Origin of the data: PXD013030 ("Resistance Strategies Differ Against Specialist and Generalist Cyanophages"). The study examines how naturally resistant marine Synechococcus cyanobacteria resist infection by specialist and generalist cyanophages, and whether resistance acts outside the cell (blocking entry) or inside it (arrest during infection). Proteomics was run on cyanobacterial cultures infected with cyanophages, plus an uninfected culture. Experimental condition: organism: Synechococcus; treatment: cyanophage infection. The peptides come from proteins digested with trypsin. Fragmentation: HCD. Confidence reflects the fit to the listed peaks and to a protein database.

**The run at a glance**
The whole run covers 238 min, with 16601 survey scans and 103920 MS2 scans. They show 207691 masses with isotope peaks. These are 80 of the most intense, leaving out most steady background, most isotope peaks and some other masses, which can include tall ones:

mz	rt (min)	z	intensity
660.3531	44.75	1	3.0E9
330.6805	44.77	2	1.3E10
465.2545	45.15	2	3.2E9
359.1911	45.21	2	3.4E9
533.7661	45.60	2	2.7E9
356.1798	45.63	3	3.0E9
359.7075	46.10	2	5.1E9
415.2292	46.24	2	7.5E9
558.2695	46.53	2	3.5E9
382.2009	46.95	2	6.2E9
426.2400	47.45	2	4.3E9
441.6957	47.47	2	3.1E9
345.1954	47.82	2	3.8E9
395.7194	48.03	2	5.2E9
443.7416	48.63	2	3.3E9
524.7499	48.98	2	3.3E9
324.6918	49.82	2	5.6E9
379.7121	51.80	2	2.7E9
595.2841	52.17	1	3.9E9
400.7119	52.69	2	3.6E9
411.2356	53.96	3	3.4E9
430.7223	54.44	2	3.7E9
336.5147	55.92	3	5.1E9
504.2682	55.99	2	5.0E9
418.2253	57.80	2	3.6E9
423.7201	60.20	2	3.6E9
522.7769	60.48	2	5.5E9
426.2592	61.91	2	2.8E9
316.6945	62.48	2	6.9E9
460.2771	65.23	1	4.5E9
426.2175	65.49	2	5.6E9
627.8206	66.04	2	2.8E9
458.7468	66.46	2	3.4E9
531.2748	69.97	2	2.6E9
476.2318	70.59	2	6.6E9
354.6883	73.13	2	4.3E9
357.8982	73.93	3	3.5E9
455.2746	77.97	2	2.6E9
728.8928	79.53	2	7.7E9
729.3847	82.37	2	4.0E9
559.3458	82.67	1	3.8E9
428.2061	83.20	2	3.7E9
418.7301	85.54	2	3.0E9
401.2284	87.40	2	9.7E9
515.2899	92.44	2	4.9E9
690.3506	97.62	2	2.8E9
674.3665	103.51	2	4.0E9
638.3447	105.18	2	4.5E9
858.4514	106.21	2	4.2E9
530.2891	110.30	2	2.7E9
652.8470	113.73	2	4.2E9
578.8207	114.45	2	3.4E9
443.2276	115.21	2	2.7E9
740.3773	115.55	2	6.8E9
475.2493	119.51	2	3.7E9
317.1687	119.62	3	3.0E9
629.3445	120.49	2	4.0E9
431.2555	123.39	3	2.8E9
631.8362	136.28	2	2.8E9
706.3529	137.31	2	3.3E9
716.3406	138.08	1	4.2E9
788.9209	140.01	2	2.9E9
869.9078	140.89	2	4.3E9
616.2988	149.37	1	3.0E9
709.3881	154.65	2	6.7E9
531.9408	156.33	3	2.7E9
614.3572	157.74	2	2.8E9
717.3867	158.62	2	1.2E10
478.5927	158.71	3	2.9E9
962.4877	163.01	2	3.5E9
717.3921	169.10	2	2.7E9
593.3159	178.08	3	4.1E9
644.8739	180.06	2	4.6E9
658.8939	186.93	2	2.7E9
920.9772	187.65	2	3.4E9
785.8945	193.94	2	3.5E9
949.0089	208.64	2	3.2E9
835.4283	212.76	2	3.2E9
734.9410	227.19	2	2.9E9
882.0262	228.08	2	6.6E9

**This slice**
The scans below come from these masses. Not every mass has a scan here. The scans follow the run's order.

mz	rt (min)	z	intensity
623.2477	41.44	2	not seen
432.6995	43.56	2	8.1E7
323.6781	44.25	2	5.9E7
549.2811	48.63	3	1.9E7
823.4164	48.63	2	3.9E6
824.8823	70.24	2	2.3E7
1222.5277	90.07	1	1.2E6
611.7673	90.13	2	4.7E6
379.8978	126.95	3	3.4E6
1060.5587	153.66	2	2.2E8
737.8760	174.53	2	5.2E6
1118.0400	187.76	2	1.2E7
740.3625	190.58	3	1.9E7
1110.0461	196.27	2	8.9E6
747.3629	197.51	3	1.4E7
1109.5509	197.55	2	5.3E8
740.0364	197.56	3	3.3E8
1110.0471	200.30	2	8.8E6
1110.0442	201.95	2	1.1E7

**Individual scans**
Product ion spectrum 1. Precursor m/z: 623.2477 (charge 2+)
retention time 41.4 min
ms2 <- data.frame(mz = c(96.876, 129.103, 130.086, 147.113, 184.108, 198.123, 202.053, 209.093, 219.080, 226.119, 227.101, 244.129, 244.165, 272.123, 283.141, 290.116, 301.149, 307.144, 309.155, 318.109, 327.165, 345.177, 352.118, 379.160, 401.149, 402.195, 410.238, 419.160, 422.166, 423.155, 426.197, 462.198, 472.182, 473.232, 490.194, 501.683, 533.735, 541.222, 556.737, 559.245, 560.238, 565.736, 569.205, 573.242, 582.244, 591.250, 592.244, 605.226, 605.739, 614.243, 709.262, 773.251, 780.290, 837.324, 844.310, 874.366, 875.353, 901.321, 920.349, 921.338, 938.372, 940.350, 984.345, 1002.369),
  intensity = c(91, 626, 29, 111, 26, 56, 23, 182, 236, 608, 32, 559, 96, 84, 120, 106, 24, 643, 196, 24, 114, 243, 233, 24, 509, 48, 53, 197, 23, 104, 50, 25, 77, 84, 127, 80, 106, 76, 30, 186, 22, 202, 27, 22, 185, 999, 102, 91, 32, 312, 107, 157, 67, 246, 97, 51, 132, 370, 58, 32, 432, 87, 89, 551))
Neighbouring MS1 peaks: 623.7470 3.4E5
Assigned peaks:
mz,ion
147.113,y1 +K
307.144,y2 +C(+57.02)
422.166,y3 +D
569.205,y4 +M(+15.99)
844.310,y7 +AGM(+15.99)
901.321,y8 +G
1002.369,y9 +T
501.683,y9^2
565.736,y10^2 +K
244.129,b2 +DK
345.177,b3 +T
402.195,b4 +G
473.232,b5 +A
129.103,y1-H2O
130.086,y1-NH3
290.116,y2-NH3
709.262,y6-CH4SO
837.324,y8-CH4SO
938.372,y9-CH4SO
533.735,y10-CH4SO^2
556.737,y10-H2O^2
226.119,b2-H2O
227.101,b2-NH3
327.165,b3-H2O
875.353,b9-CH4SO
921.338,b9-H2O
591.250,p-CH4SO^2
614.243,p-H2O^2
Plausible peptides:
1. DKTGAGM(+15.99)M(+15.99)DC(+57.02)K (confidence 0.99)

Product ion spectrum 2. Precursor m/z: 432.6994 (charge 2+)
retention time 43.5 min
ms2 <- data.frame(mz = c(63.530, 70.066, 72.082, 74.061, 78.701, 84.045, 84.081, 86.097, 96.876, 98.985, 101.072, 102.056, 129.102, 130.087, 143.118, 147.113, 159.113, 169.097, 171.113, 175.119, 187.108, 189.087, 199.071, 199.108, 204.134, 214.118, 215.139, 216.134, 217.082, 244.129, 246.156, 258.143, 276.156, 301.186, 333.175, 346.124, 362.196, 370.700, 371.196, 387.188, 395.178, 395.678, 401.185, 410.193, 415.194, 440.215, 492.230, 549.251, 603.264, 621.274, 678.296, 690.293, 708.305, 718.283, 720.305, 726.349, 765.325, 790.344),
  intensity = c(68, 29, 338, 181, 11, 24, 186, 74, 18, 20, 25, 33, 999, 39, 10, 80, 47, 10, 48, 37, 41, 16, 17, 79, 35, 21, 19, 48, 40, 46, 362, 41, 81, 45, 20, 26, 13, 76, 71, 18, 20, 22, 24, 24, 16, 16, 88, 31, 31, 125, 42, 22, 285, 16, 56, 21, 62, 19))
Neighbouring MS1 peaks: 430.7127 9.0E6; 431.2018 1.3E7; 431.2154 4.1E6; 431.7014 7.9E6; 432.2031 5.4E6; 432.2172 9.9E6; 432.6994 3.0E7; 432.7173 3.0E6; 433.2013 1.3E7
Assigned peaks:
mz,ion
147.113,y1 +K
276.156,y2 +E
492.230,y4 +SE
621.274,y5 +E
708.305,y6 +S
244.129,b2 +(+57.02)-VS
718.283,b6
130.087,y1-NH3
258.143,y2-H2O
387.188,y3-H2O
603.264,y5-H2O
690.293,y6-H2O
129.102,a1
216.134,a2
189.087,int SE-CO
199.071,int SE-H2O
217.082,int SE
346.124,int ESE
72.082,imm. V
84.045,imm. E-H2O
84.081,imm. K-NH3
102.056,imm. E
Plausible peptides:
1. (+57.02)-VSESEEK (confidence 0.70)

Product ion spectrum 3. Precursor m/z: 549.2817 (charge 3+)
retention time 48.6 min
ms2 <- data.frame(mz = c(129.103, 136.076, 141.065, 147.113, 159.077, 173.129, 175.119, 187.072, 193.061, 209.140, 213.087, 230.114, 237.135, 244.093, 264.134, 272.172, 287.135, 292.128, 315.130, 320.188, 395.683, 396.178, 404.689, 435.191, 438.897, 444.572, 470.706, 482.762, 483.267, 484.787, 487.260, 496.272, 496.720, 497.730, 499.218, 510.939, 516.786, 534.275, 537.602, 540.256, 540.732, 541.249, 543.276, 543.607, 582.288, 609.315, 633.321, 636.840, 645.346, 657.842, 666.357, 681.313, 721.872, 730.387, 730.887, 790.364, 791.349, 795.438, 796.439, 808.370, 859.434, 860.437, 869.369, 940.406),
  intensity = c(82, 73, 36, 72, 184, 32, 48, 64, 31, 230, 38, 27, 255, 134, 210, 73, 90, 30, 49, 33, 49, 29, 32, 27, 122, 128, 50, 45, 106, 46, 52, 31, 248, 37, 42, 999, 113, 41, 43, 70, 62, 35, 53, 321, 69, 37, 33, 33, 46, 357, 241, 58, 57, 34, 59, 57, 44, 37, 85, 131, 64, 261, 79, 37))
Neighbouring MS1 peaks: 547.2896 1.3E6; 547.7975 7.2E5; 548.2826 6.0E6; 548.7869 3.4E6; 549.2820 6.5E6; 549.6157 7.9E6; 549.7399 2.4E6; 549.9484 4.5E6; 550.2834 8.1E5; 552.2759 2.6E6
Assigned peaks:
mz,ion
175.119,y1 +R
272.172,y2 +P
483.267,y5 +PGG
320.188,y6^2 +R
482.762,y10^2
666.357,y14^2
730.387,y16^2 +GA
487.260,y16^3
510.939,y17^3 +A
187.072,b2 +N(+0.98)A
244.093,b3 +G
315.130,b4 +A
582.288,b13^2
609.315,y13-NH3^2
657.842,y14-NH3^2
721.872,y16-NH3^2
159.077,a2
287.135,a4
543.276,p-H2O^3
543.607,p-NH3^3
730.887,y16^2 13C
Plausible peptides:
1. N(+0.98)AGAPGGRPGGNRPGGPR (confidence 0.90)

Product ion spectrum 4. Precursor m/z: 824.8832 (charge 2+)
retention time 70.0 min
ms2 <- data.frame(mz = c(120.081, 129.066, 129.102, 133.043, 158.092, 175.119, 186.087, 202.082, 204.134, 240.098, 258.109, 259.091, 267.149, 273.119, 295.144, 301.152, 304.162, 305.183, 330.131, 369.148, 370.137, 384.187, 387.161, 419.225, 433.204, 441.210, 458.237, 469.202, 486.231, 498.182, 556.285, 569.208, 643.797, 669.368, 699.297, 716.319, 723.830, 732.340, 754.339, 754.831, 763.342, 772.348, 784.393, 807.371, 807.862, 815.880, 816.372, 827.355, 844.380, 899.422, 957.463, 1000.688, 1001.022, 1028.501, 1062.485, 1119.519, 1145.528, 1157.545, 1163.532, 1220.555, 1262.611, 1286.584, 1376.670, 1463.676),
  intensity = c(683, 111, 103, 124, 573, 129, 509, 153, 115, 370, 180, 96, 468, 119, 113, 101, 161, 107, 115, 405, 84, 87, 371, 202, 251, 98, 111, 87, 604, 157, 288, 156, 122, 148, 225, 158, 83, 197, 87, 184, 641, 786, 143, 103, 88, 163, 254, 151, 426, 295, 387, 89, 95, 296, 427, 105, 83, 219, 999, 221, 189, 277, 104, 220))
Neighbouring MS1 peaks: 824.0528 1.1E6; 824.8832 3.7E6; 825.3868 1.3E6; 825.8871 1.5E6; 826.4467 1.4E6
Assigned peaks:
mz,ion
204.134,y2 +GK
305.183,y3 +T
419.225,y4 +N
556.285,y5 +H
669.368,y6 +I
784.393,y7 +D
899.422,y8 +D
1062.485,y9 +Y
1163.532,y10 +T
1262.611,y11 +V
1463.676,y13 +SN
732.340,y13^2
186.087,b2 +(+57.02)-GA
273.119,b3 +S
387.161,b4 +N
486.231,b5 +V
129.102,y1-H2O
384.187,y7-NH3^2
441.210,y8-H2O^2
1145.528,y10-H2O
723.830,y13-NH3^2
369.148,b4-H2O
370.137,b4-NH3
469.202,b5-NH3
158.092,a2
458.237,a5
815.880,p-H2O^2
816.372,p-NH3^2
202.082,int SN
301.152,int SNV
Plausible peptides:
1. (+57.02)-GASNVTYDDIHNTGK (confidence 0.70)

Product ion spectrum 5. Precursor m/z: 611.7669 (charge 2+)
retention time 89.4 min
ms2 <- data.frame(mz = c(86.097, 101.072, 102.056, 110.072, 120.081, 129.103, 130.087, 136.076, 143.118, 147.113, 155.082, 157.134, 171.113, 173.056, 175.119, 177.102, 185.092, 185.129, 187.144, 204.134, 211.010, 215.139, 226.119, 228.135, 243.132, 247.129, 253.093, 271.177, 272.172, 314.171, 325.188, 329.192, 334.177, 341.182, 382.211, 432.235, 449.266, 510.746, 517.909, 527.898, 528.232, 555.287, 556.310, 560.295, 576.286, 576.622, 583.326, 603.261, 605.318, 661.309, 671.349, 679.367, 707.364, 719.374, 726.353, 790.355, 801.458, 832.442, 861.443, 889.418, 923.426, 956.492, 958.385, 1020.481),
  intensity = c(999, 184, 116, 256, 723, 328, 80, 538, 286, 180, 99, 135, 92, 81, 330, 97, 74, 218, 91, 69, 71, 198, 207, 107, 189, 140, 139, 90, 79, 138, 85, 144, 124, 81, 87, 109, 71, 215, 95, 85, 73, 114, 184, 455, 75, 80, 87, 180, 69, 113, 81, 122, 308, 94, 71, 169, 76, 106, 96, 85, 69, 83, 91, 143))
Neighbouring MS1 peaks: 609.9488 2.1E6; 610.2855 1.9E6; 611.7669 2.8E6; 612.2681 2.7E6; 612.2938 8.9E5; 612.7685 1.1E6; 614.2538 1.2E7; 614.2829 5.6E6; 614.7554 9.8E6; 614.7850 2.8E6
Assigned peaks:
mz,ion
247.129,y2 +LD
243.132,b2 +IE
314.171,b3 +A
958.385,b10-H2O
215.139,a2
603.261,p-NH3^2
86.097,imm. L/I
102.056,imm. E
Plausible peptides:
1. IEAAGGSC(+57.02)ETLD (confidence 0.90)

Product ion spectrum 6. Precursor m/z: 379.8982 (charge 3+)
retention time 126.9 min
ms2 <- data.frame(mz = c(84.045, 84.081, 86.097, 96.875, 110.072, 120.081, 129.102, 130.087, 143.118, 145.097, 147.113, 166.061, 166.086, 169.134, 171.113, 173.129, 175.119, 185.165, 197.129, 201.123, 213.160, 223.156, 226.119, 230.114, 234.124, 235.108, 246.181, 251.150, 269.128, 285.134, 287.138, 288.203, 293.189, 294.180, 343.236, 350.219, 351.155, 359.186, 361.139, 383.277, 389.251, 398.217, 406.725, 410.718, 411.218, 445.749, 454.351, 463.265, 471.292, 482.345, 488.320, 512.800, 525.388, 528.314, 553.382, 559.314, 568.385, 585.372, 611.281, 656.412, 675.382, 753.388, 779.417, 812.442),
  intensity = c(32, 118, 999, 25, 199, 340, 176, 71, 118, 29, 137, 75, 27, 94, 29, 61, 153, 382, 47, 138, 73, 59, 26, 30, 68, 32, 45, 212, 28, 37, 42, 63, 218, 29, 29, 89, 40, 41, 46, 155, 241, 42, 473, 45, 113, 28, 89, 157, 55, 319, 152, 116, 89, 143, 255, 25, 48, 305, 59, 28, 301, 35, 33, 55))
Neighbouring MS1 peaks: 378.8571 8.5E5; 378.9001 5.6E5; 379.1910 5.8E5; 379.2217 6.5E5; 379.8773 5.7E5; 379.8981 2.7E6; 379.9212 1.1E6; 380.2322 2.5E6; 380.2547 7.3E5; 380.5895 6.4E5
Assigned peaks:
mz,ion
147.113,y1 +K
246.181,y2 +V
471.292,y4 +PQ
528.314,y5 +G
675.382,y6 +F
812.442,y7 +H
406.725,y7^2
463.265,y8^2 +L
512.800,y9^2 +V
213.160,b2 +LV
129.102,y1-H2O
130.087,y1-NH3
185.165,a2
223.156,int LH-CO
226.119,int PQ
251.150,int LH
285.134,int HF
350.219,int VLH
398.217,int LHF
84.045,imm. Q-NH3
84.081,imm. K-NH3
86.097,imm. L/I
110.072,imm. H
120.081,imm. F
Plausible peptides:
1. LVLHFGPQVK (confidence 0.99)
Apparently also in the isolation window: RLLVAPVTLR/3 at m/z 379.92, with y1 175.119, y2 288.203, b3 383.277, y3 389.251, b4 482.345, y4 488.320, b5 553.382, y5 585.372, y6 656.412

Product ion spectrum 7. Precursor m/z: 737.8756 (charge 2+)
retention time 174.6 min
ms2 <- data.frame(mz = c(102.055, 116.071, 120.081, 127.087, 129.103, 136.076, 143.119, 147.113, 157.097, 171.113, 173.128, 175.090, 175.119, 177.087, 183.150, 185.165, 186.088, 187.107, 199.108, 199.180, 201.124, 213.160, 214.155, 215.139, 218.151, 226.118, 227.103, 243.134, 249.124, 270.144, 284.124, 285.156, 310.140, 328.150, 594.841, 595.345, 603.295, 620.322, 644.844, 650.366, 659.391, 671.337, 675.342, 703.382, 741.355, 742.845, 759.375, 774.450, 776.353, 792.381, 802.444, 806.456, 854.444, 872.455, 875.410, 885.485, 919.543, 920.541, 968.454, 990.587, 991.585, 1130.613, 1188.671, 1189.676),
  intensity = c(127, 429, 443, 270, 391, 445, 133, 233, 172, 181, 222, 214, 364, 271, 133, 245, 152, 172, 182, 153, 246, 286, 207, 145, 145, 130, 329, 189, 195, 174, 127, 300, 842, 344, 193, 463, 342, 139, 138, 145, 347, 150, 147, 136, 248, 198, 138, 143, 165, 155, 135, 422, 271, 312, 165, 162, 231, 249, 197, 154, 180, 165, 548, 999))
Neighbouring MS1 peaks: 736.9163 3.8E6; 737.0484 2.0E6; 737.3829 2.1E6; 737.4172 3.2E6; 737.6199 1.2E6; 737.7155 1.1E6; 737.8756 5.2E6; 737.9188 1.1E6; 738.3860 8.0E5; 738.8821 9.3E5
Assigned peaks:
mz,ion
177.087,y2 +SA
603.295,y6
759.375,b7
872.455,b8 +L
741.355,b7-H2O
854.444,b8-H2O
102.055,imm. E
Plausible peptides:
1. QMLEASVLPETVSA (confidence 0.60)

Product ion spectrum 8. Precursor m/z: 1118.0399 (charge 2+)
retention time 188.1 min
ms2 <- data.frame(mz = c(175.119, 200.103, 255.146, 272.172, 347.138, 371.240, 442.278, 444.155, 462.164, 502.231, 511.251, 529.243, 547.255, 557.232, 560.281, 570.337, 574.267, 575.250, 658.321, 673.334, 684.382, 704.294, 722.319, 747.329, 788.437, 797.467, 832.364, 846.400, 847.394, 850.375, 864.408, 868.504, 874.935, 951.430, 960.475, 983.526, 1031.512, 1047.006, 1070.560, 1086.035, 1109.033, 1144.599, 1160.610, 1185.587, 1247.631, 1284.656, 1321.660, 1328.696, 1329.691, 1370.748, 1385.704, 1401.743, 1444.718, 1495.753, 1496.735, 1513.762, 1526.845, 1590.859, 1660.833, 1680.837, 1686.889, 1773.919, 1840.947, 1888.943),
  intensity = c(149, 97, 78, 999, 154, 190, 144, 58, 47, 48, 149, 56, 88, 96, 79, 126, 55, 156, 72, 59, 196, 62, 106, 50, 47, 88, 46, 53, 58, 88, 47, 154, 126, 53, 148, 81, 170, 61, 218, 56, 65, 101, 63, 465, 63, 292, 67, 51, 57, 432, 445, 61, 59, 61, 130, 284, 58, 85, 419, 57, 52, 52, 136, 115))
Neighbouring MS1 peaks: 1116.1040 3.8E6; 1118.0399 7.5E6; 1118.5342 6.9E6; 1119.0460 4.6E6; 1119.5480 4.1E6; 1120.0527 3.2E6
Assigned peaks:
mz,ion
175.119,y1 +R
272.172,y2 +P
371.240,y3 +V
442.278,y4 +A
570.337,y5 +Q
684.382,y6 +N
797.467,y7 +L
868.504,y8 +A
983.526,y9 +D
1070.560,y10 +S
1185.587,y11 +D
1284.656,y12 +V
1385.704,y13 +T
1513.762,y14 +Q
1660.833,y15 +F
1773.919,y16 +L
1888.943,y17 +N(+0.98)
1047.006,y19^2 +GM(+15.99)
200.103,b3 +AAG
347.138,b4 +M(+15.99)
462.164,b5 +N(+0.98)
575.250,b6 +L
722.319,b7 +F
850.375,b8 +Q
951.430,b9 +T
255.146,y2-NH3
1495.753,y14-H2O
1496.735,y14-NH3
444.155,b5-H2O
511.251,b6-CH4SO
658.321,b7-CH4SO
832.364,b8-H2O
547.255,a6
1086.035,p-CH4SO^2
1109.033,p-H2O^2
Plausible peptides:
1. AAGM(+15.99)N(+0.98)LFQTVDSDALNQAVPR (confidence 0.99)

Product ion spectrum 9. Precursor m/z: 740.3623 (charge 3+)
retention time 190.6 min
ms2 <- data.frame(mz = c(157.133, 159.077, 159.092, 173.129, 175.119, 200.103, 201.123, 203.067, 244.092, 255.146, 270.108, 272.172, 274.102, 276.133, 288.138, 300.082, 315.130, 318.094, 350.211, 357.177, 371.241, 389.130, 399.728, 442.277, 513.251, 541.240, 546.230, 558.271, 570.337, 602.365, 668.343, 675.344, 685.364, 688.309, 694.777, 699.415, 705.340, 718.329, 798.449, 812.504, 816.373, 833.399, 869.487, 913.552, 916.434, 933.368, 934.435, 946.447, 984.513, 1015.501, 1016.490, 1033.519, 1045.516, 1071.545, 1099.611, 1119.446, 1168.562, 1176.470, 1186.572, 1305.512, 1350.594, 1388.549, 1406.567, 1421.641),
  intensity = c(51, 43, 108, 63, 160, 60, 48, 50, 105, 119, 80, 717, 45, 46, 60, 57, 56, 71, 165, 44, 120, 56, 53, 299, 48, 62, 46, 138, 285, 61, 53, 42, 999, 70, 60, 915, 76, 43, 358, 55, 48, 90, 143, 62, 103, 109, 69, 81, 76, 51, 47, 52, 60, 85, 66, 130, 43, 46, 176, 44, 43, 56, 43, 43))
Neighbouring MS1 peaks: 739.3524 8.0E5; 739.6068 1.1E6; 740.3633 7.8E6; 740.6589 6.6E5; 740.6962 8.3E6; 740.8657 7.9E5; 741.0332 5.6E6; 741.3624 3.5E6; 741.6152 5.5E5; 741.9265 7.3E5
Against scan 8, this peptide measures about 16.00 Da lighter. Shared peaks include scan 8's b3, y1, y2, y3, y4 and y5.
Assigned peaks:
mz,ion
175.119,y1 +R
272.172,y2 +P
371.241,y3 +V
442.277,y4 +A
570.337,y5 +Q
685.364,y6 +N(+0.98)
798.449,y7 +L
399.728,y7^2
869.487,y8 +A
984.513,y9 +D
1071.545,y10 +S
1186.572,y11 +D
200.103,b3 +AAG
558.271,b6 +MNL
705.340,b7 +F
833.399,b8 +Q
1033.519,b10 +TV
1350.594,b13 +DSD
1421.641,b14 +A
255.146,y2-NH3
668.343,y6-NH3
1168.562,y11-H2O
541.240,b6-NH3
688.309,b7-NH3
816.373,b8-NH3
916.434,b9-H2O
1015.501,b10-H2O
1016.490,b10-NH3
173.129,int TV-CO
201.123,int TV
203.067,int DS
244.092,int N(+0.98)Q
274.102,int SDA
276.133,int FQ
300.082,int DSD-H2O
315.130,int N(+0.98)QA
318.094,int DSD
357.177,int LN(+0.98)Q
389.130,int DSDA
Plausible peptides:
1. AAGMNLFQTVDSDALN(+0.98)QAVPR (confidence 0.98)

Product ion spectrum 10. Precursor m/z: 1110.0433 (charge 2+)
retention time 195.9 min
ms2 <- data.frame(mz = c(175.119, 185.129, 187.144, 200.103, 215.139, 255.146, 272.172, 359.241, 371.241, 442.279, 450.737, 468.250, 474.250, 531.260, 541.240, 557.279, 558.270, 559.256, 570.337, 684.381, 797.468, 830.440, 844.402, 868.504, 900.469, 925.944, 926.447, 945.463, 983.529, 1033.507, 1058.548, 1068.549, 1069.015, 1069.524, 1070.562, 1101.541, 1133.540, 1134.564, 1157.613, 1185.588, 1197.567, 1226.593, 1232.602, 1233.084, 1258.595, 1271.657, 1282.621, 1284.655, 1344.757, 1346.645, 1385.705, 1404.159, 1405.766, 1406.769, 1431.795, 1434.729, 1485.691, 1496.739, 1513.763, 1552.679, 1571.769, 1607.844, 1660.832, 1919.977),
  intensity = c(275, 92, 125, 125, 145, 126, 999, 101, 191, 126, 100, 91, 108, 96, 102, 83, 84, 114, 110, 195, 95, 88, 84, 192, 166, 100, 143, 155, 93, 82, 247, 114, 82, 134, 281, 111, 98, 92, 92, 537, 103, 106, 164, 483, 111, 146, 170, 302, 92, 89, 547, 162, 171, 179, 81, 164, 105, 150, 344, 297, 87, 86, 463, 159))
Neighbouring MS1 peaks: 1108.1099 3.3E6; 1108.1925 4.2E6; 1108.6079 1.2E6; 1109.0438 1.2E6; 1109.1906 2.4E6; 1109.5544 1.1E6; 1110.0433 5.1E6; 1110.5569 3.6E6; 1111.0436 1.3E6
The same neutral mass as scan 9, at another charge, but 5 min later. A modification may sit on another residue here, which would move the fragments between the two sites. Shared peaks include scan 9's b3, y1, y2, y3, y4 and y5.
Assigned peaks:
mz,ion
175.119,y1 +R
272.172,y2 +P
371.241,y3 +V
442.279,y4 +A
570.337,y5 +Q
684.381,y6 +N
797.468,y7 +L
868.504,y8 +A
983.529,y9 +D
1070.562,y10 +S
1185.588,y11 +D
1284.655,y12 +V
1385.705,y13 +T
1513.763,y14 +Q
1660.832,y15 +F
200.103,b3 +AAG
559.256,b6 +MN(+0.98)L
255.146,y2-NH3
1496.739,y14-NH3
541.240,b6-H2O
531.260,a6
1101.541,p-NH3^2
185.129,int AL
Plausible peptides:
1. AAGMN(+0.98)LFQTVDSDALNQAVPR (confidence 0.90)
2. AAGMNLFQTVDSDALNQAVPR via the M+1 peak (confidence 0.10)

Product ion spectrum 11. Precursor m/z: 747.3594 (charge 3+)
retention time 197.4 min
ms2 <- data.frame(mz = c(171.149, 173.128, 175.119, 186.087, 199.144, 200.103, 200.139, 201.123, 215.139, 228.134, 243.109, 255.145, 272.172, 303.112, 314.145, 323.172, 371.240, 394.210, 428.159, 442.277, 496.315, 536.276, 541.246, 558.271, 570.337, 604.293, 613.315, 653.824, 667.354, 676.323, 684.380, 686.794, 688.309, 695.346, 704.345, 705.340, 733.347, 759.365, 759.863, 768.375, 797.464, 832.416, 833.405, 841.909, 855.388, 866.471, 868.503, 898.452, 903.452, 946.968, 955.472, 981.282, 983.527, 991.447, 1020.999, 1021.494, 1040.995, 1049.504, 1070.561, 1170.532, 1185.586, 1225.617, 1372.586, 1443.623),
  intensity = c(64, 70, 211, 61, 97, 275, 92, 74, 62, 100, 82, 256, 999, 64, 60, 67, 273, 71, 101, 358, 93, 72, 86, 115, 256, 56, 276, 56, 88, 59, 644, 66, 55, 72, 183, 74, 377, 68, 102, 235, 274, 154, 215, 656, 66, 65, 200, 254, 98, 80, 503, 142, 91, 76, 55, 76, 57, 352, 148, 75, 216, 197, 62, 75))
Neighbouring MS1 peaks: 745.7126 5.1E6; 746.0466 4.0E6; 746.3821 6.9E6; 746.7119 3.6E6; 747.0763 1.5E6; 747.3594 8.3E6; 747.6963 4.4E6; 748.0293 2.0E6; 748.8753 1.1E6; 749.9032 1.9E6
Relative to scan 10, the neutral mass is about 20.98 Da heavier. The peaks in common include that scan's y3, y4, y5, y6, y7, y8, y9 and y10.
Assigned peaks:
mz,ion
175.119,y1 +R
272.172,y2 +P
371.240,y3 +V
442.277,y4 +A
570.337,y5 +Q
684.380,y6 +N
797.464,y7 +L
868.503,y8 +A
983.527,y9 +D
1070.561,y10 +S
604.293,y11^2 +D(+21.98)
653.824,y12^2 +V
704.345,y13^2 +T
768.375,y14^2 +Q
841.909,y15^2 +F
898.452,y16^2 +L
955.472,y17^2 +N
1020.999,y18^2 +M
1049.504,y19^2 +G
200.103,b3 +AAG
558.271,b6 +MNL
705.340,b7 +F
833.405,b8 +Q
1170.532,b11 +TVD(+21.98)
1372.586,b13 +SD
1443.623,b14 +A
255.145,y2-NH3
667.354,y6-NH3
695.346,y13-H2O^2
759.365,y14-H2O^2
759.863,y14-NH3^2
946.968,y17-NH3^2
1040.995,y19-NH3^2
428.159,b5-NH3
541.246,b6-NH3
688.309,b7-NH3
173.128,int TV-CO
200.139,int NL-CO
201.123,int TV
228.134,int NL
243.109,int NQ
303.112,int GMN
314.145,int NQA
1021.494,y18^2 13C
Plausible peptides:
1. AAGMNLFQTVDSDALNQAVPR and a sodium ion in place of a proton (+21.982 Da), position not fixed by the fragments (confidence 0.90)

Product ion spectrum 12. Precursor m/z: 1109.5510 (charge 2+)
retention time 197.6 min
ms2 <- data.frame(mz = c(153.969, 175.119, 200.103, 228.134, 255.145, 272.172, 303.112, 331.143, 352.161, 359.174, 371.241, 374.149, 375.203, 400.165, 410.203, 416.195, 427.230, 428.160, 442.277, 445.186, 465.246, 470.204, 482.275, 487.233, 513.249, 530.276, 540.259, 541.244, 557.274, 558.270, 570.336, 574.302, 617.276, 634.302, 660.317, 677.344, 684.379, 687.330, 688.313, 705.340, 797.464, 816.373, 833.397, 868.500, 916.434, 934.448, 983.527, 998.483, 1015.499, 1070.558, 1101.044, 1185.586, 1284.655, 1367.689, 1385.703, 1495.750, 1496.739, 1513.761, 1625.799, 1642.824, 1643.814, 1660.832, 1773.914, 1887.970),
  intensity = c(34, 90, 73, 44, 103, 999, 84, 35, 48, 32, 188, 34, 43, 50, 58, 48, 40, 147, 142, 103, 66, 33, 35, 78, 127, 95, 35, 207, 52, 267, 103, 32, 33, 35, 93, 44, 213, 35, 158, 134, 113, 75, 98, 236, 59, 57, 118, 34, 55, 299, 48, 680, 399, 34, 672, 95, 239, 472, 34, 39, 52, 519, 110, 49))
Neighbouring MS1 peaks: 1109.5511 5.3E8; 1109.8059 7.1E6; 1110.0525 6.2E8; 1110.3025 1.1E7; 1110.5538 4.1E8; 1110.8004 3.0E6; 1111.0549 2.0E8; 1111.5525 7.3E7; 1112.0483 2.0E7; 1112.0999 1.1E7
Compared with scan 9, this peptide measures about 0.98 Da lighter. Recurring here: scan 9's b6, b7, b8, y1, y2, y3, y4 and y5. Shifted by that mass: scan 9's y6 to 684.379, y7 to 797.464, y8 to 868.500, y9 to 983.527, y10 to 1070.558.
Assigned peaks:
mz,ion
175.119,y1 +R
272.172,y2 +P
371.241,y3 +V
442.277,y4 +A
570.336,y5 +Q
684.379,y6 +N
797.464,y7 +L
868.500,y8 +A
983.527,y9 +D
1070.558,y10 +S
1185.586,y11 +D
1284.655,y12 +V
1385.703,y13 +T
1513.761,y14 +Q
1660.832,y15 +F
1773.914,y16 +L
1887.970,y17 +N
200.103,b3 +AAG
331.143,b4 +M
445.186,b5 +N
558.270,b6 +L
705.340,b7 +F
833.397,b8 +Q
934.448,b9 +T
255.145,y2-NH3
1367.689,y13-H2O
1495.750,y14-H2O
1496.739,y14-NH3
1642.824,y15-H2O
1643.814,y15-NH3
428.160,b5-NH3
540.259,b6-H2O
541.244,b6-NH3
687.330,b7-H2O
688.313,b7-NH3
816.373,b8-NH3
916.434,b9-H2O
1015.499,b10-H2O
530.276,a6
677.344,a7
1101.044,p-NH3^2
228.134,int NL
303.112,int GMN
359.174,int MNL
374.149,int AGMN
375.203,int NLF
416.195,int GMNL
427.230,int ALNQ
Plausible peptides:
1. AAGMNLFQTVDSDALNQAVPR (confidence 0.99)

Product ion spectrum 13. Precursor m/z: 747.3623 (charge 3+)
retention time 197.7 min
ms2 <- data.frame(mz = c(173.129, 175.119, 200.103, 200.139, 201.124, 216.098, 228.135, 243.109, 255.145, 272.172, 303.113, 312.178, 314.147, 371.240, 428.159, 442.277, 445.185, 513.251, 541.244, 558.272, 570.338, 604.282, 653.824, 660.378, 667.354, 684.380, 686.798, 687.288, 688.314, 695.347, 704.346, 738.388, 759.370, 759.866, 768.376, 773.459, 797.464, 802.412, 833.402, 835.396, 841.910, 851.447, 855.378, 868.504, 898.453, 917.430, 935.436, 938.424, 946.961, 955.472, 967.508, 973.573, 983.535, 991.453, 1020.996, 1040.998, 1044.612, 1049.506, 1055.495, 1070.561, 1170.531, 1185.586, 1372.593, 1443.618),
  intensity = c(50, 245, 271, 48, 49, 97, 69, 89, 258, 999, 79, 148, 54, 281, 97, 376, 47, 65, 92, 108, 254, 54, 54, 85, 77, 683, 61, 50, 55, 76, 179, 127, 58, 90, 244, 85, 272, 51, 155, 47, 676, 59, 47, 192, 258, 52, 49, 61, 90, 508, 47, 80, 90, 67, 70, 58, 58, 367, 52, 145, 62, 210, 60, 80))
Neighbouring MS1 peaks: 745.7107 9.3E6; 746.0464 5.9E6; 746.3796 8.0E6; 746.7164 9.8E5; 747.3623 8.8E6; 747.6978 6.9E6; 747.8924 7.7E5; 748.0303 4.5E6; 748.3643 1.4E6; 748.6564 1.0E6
The same neutral mass and time as scan 11, whose y12^2, y13^2, y14^2, y15^2, y16^2, y17^2, y18^2 and y19^2 are here too. So this is probably the same peptide, although on its own this scan gives no match.
Assigned peaks: no ion series assigned
Plausible peptides: unassigned

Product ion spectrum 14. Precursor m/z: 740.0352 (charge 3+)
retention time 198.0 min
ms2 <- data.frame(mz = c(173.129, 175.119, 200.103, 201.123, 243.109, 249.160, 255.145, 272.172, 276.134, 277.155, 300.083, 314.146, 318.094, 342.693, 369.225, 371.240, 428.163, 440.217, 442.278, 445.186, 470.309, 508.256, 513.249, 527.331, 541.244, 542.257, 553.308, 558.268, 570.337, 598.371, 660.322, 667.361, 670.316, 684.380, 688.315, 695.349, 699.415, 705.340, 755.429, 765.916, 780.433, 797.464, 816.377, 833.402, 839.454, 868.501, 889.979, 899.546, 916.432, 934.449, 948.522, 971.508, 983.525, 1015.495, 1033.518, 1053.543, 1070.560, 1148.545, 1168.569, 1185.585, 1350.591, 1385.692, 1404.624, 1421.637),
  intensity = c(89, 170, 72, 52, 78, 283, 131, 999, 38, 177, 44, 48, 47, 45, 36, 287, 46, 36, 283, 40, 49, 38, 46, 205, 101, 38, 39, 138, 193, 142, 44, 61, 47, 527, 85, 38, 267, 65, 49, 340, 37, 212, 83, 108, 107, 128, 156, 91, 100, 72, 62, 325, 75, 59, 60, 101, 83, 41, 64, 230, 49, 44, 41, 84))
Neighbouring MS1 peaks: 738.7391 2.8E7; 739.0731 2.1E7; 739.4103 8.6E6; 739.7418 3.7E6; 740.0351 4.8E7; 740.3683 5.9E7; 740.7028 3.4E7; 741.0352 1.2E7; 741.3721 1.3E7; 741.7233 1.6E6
The same neutral mass as scan 12, at another charge and at about the same time. The peaks in common include scan 12's y5, y6, y7, y8, y9, y10, y11 and y13.
Assigned peaks:
mz,ion
175.119,y1 +R
272.172,y2 +P
371.240,y3 +V
442.278,y4 +A
570.337,y5 +Q
684.380,y6 +N
342.693,y6^2
797.464,y7 +L
868.501,y8 +A
983.525,y9 +D
1070.560,y10 +S
1185.585,y11 +D
1385.692,y13 +TV
200.103,b3 +AAG
445.186,b5 +MN
558.268,b6 +L
705.340,b7 +F
833.402,b8 +Q
934.449,b9 +T
1033.518,b10 +V
1148.545,b11 +D
1350.591,b13 +SD
1421.637,b14 +A
255.145,y2-NH3
553.308,y5-NH3
277.155,y5-NH3^2
780.433,y7-NH3
1053.543,y10-NH3
1168.569,y11-NH3
428.163,b5-NH3
541.244,b6-NH3
688.315,b7-NH3
816.377,b8-NH3
916.432,b9-H2O
1015.495,b10-H2O
1404.624,b14-NH3
173.129,int TV-CO
201.123,int TV
243.109,int NQ
276.134,int FQ
300.083,int DSD-H2O
314.146,int NQA
318.094,int DSD
Plausible peptides:
1. AAGMNLFQTVDSDALNQAVPR (confidence 0.99)

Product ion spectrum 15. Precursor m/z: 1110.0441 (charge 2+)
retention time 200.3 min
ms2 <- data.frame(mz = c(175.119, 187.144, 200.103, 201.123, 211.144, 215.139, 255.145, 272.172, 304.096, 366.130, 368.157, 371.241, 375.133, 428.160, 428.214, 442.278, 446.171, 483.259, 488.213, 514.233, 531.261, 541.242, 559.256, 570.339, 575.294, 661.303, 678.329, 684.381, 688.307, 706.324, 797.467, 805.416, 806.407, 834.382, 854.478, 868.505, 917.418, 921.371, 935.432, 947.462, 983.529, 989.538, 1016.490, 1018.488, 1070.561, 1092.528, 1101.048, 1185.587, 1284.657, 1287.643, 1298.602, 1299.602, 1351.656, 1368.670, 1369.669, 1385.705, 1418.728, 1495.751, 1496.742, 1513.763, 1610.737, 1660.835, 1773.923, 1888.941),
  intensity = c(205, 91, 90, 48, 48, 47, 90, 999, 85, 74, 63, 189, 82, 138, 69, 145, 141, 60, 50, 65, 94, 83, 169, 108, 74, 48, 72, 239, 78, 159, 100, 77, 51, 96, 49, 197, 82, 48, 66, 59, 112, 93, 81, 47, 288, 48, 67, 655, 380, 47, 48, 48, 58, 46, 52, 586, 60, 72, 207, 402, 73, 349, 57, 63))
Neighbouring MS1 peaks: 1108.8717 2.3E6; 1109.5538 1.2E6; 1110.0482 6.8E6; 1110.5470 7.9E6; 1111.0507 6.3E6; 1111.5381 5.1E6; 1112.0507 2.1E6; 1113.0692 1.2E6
The same precursor as scan 10, but 4 min later. Recurring here: that scan's y8, y9, y10, y11, y12, y13, y14 and y15.
Assigned peaks:
mz,ion
175.119,y1 +R
272.172,y2 +P
371.241,y3 +V
442.278,y4 +A
570.339,y5 +Q
684.381,y6 +N
797.467,y7 +L
868.505,y8 +A
983.529,y9 +D
1070.561,y10 +S
1185.587,y11 +D
1284.657,y12 +V
1385.705,y13 +T
1513.763,y14 +Q
1660.835,y15 +F
1773.923,y16 +L
1888.941,y17 +N(+0.98)
200.103,b3 +AAG
446.171,b5 +MN(+0.98)
559.256,b6 +L
706.324,b7 +F
834.382,b8 +Q
935.432,b9 +T
255.145,y2-NH3
1368.670,y13-NH3
1495.751,y14-H2O
1496.742,y14-NH3
428.160,b5-H2O
541.242,b6-H2O
688.307,b7-H2O
917.418,b9-H2O
1016.490,b10-H2O
531.261,a6
678.329,a7
1101.048,p-H2O^2
201.123,int TV
304.096,int GMN(+0.98)
375.133,int AGMN(+0.98)
1369.669,y13-NH3 13C
Plausible peptides:
1. AAGMN(+0.98)LFQTVDSDALNQAVPR (confidence 0.99)

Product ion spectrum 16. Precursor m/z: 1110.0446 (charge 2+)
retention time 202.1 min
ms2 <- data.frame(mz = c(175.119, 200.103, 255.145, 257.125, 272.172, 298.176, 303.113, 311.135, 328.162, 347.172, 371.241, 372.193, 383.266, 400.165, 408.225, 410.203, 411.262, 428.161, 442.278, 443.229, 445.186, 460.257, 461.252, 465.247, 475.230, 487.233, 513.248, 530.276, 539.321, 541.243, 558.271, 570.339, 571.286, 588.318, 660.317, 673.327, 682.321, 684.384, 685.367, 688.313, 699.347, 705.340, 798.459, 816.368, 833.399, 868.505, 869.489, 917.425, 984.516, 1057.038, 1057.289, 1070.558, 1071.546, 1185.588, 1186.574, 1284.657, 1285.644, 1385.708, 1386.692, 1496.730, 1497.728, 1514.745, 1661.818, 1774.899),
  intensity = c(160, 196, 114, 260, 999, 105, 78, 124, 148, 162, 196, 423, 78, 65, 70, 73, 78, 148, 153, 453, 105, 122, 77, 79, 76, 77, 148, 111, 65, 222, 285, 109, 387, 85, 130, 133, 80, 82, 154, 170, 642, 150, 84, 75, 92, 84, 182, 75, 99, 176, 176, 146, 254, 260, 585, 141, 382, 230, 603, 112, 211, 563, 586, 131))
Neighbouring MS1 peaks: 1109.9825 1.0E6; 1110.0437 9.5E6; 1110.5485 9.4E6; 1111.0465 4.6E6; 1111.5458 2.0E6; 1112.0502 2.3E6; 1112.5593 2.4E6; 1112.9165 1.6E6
Same precursor as scan 15, but 2 min later. A modification may sit on another residue here, which would move the fragments between the two sites. Recurring here: that scan's b3, y1, y2, y3, y4 and y5.
Assigned peaks:
mz,ion
175.119,y1 +R
272.172,y2 +P
371.241,y3 +V
442.278,y4 +A
570.339,y5 +Q
685.367,y6 +N(+0.98)
869.489,y8 +AL
984.516,y9 +D
1071.546,y10 +S
1186.574,y11 +D
1285.644,y12 +V
1386.692,y13 +T
1514.745,y14 +Q
1661.818,y15 +F
1774.899,y16 +L
200.103,b3 +AAG
445.186,b5 +MN
558.271,b6 +L
705.340,b7 +F
833.399,b8 +Q
255.145,y2-NH3
1496.730,y14-H2O
1497.728,y14-NH3
428.161,b5-NH3
541.243,b6-NH3
688.313,b7-NH3
816.368,b8-NH3
917.425,b9-NH3
530.276,a6
303.113,int GMN
Plausible peptides:
1. AAGMNLFQTVDSDALN(+0.98)QAVPR (confidence 0.95)

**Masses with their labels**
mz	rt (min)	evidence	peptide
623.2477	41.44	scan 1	DKTGAGM(+15.99)M(+15.99)DC(+57.02)K
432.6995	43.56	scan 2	(+57.02)-VSESEEK (uncertain)
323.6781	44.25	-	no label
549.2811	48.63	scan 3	N(+0.98)AGAPGGRPGGNRPGGPR
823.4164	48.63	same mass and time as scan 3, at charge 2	N(+0.98)AGAPGGRPGGNRPGGPR
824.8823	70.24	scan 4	(+57.02)-GASNVTYDDIHNTGK (uncertain)
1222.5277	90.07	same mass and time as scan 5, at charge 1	IEAAGGSC(+57.02)ETLD
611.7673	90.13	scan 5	IEAAGGSC(+57.02)ETLD
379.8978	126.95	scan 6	LVLHFGPQVK
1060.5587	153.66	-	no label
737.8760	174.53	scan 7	QMLEASVLPETVSA (uncertain)
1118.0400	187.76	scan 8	AAGM(+15.99)N(+0.98)LFQTVDSDALNQAVPR
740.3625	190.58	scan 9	AAGMNLFQTVDSDALN(+0.98)QAVPR
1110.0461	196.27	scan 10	AAGMN(+0.98)LFQTVDSDALNQAVPR
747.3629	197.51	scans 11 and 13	AAGMNLFQTVDSDALNQAVPR with a sodium ion in place of a proton (+21.982 Da); the site is not settled
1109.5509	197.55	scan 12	AAGMNLFQTVDSDALNQAVPR
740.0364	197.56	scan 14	AAGMNLFQTVDSDALNQAVPR
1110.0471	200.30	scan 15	AAGMN(+0.98)LFQTVDSDALNQAVPR
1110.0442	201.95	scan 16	AAGMNLFQTVDSDALN(+0.98)QAVPR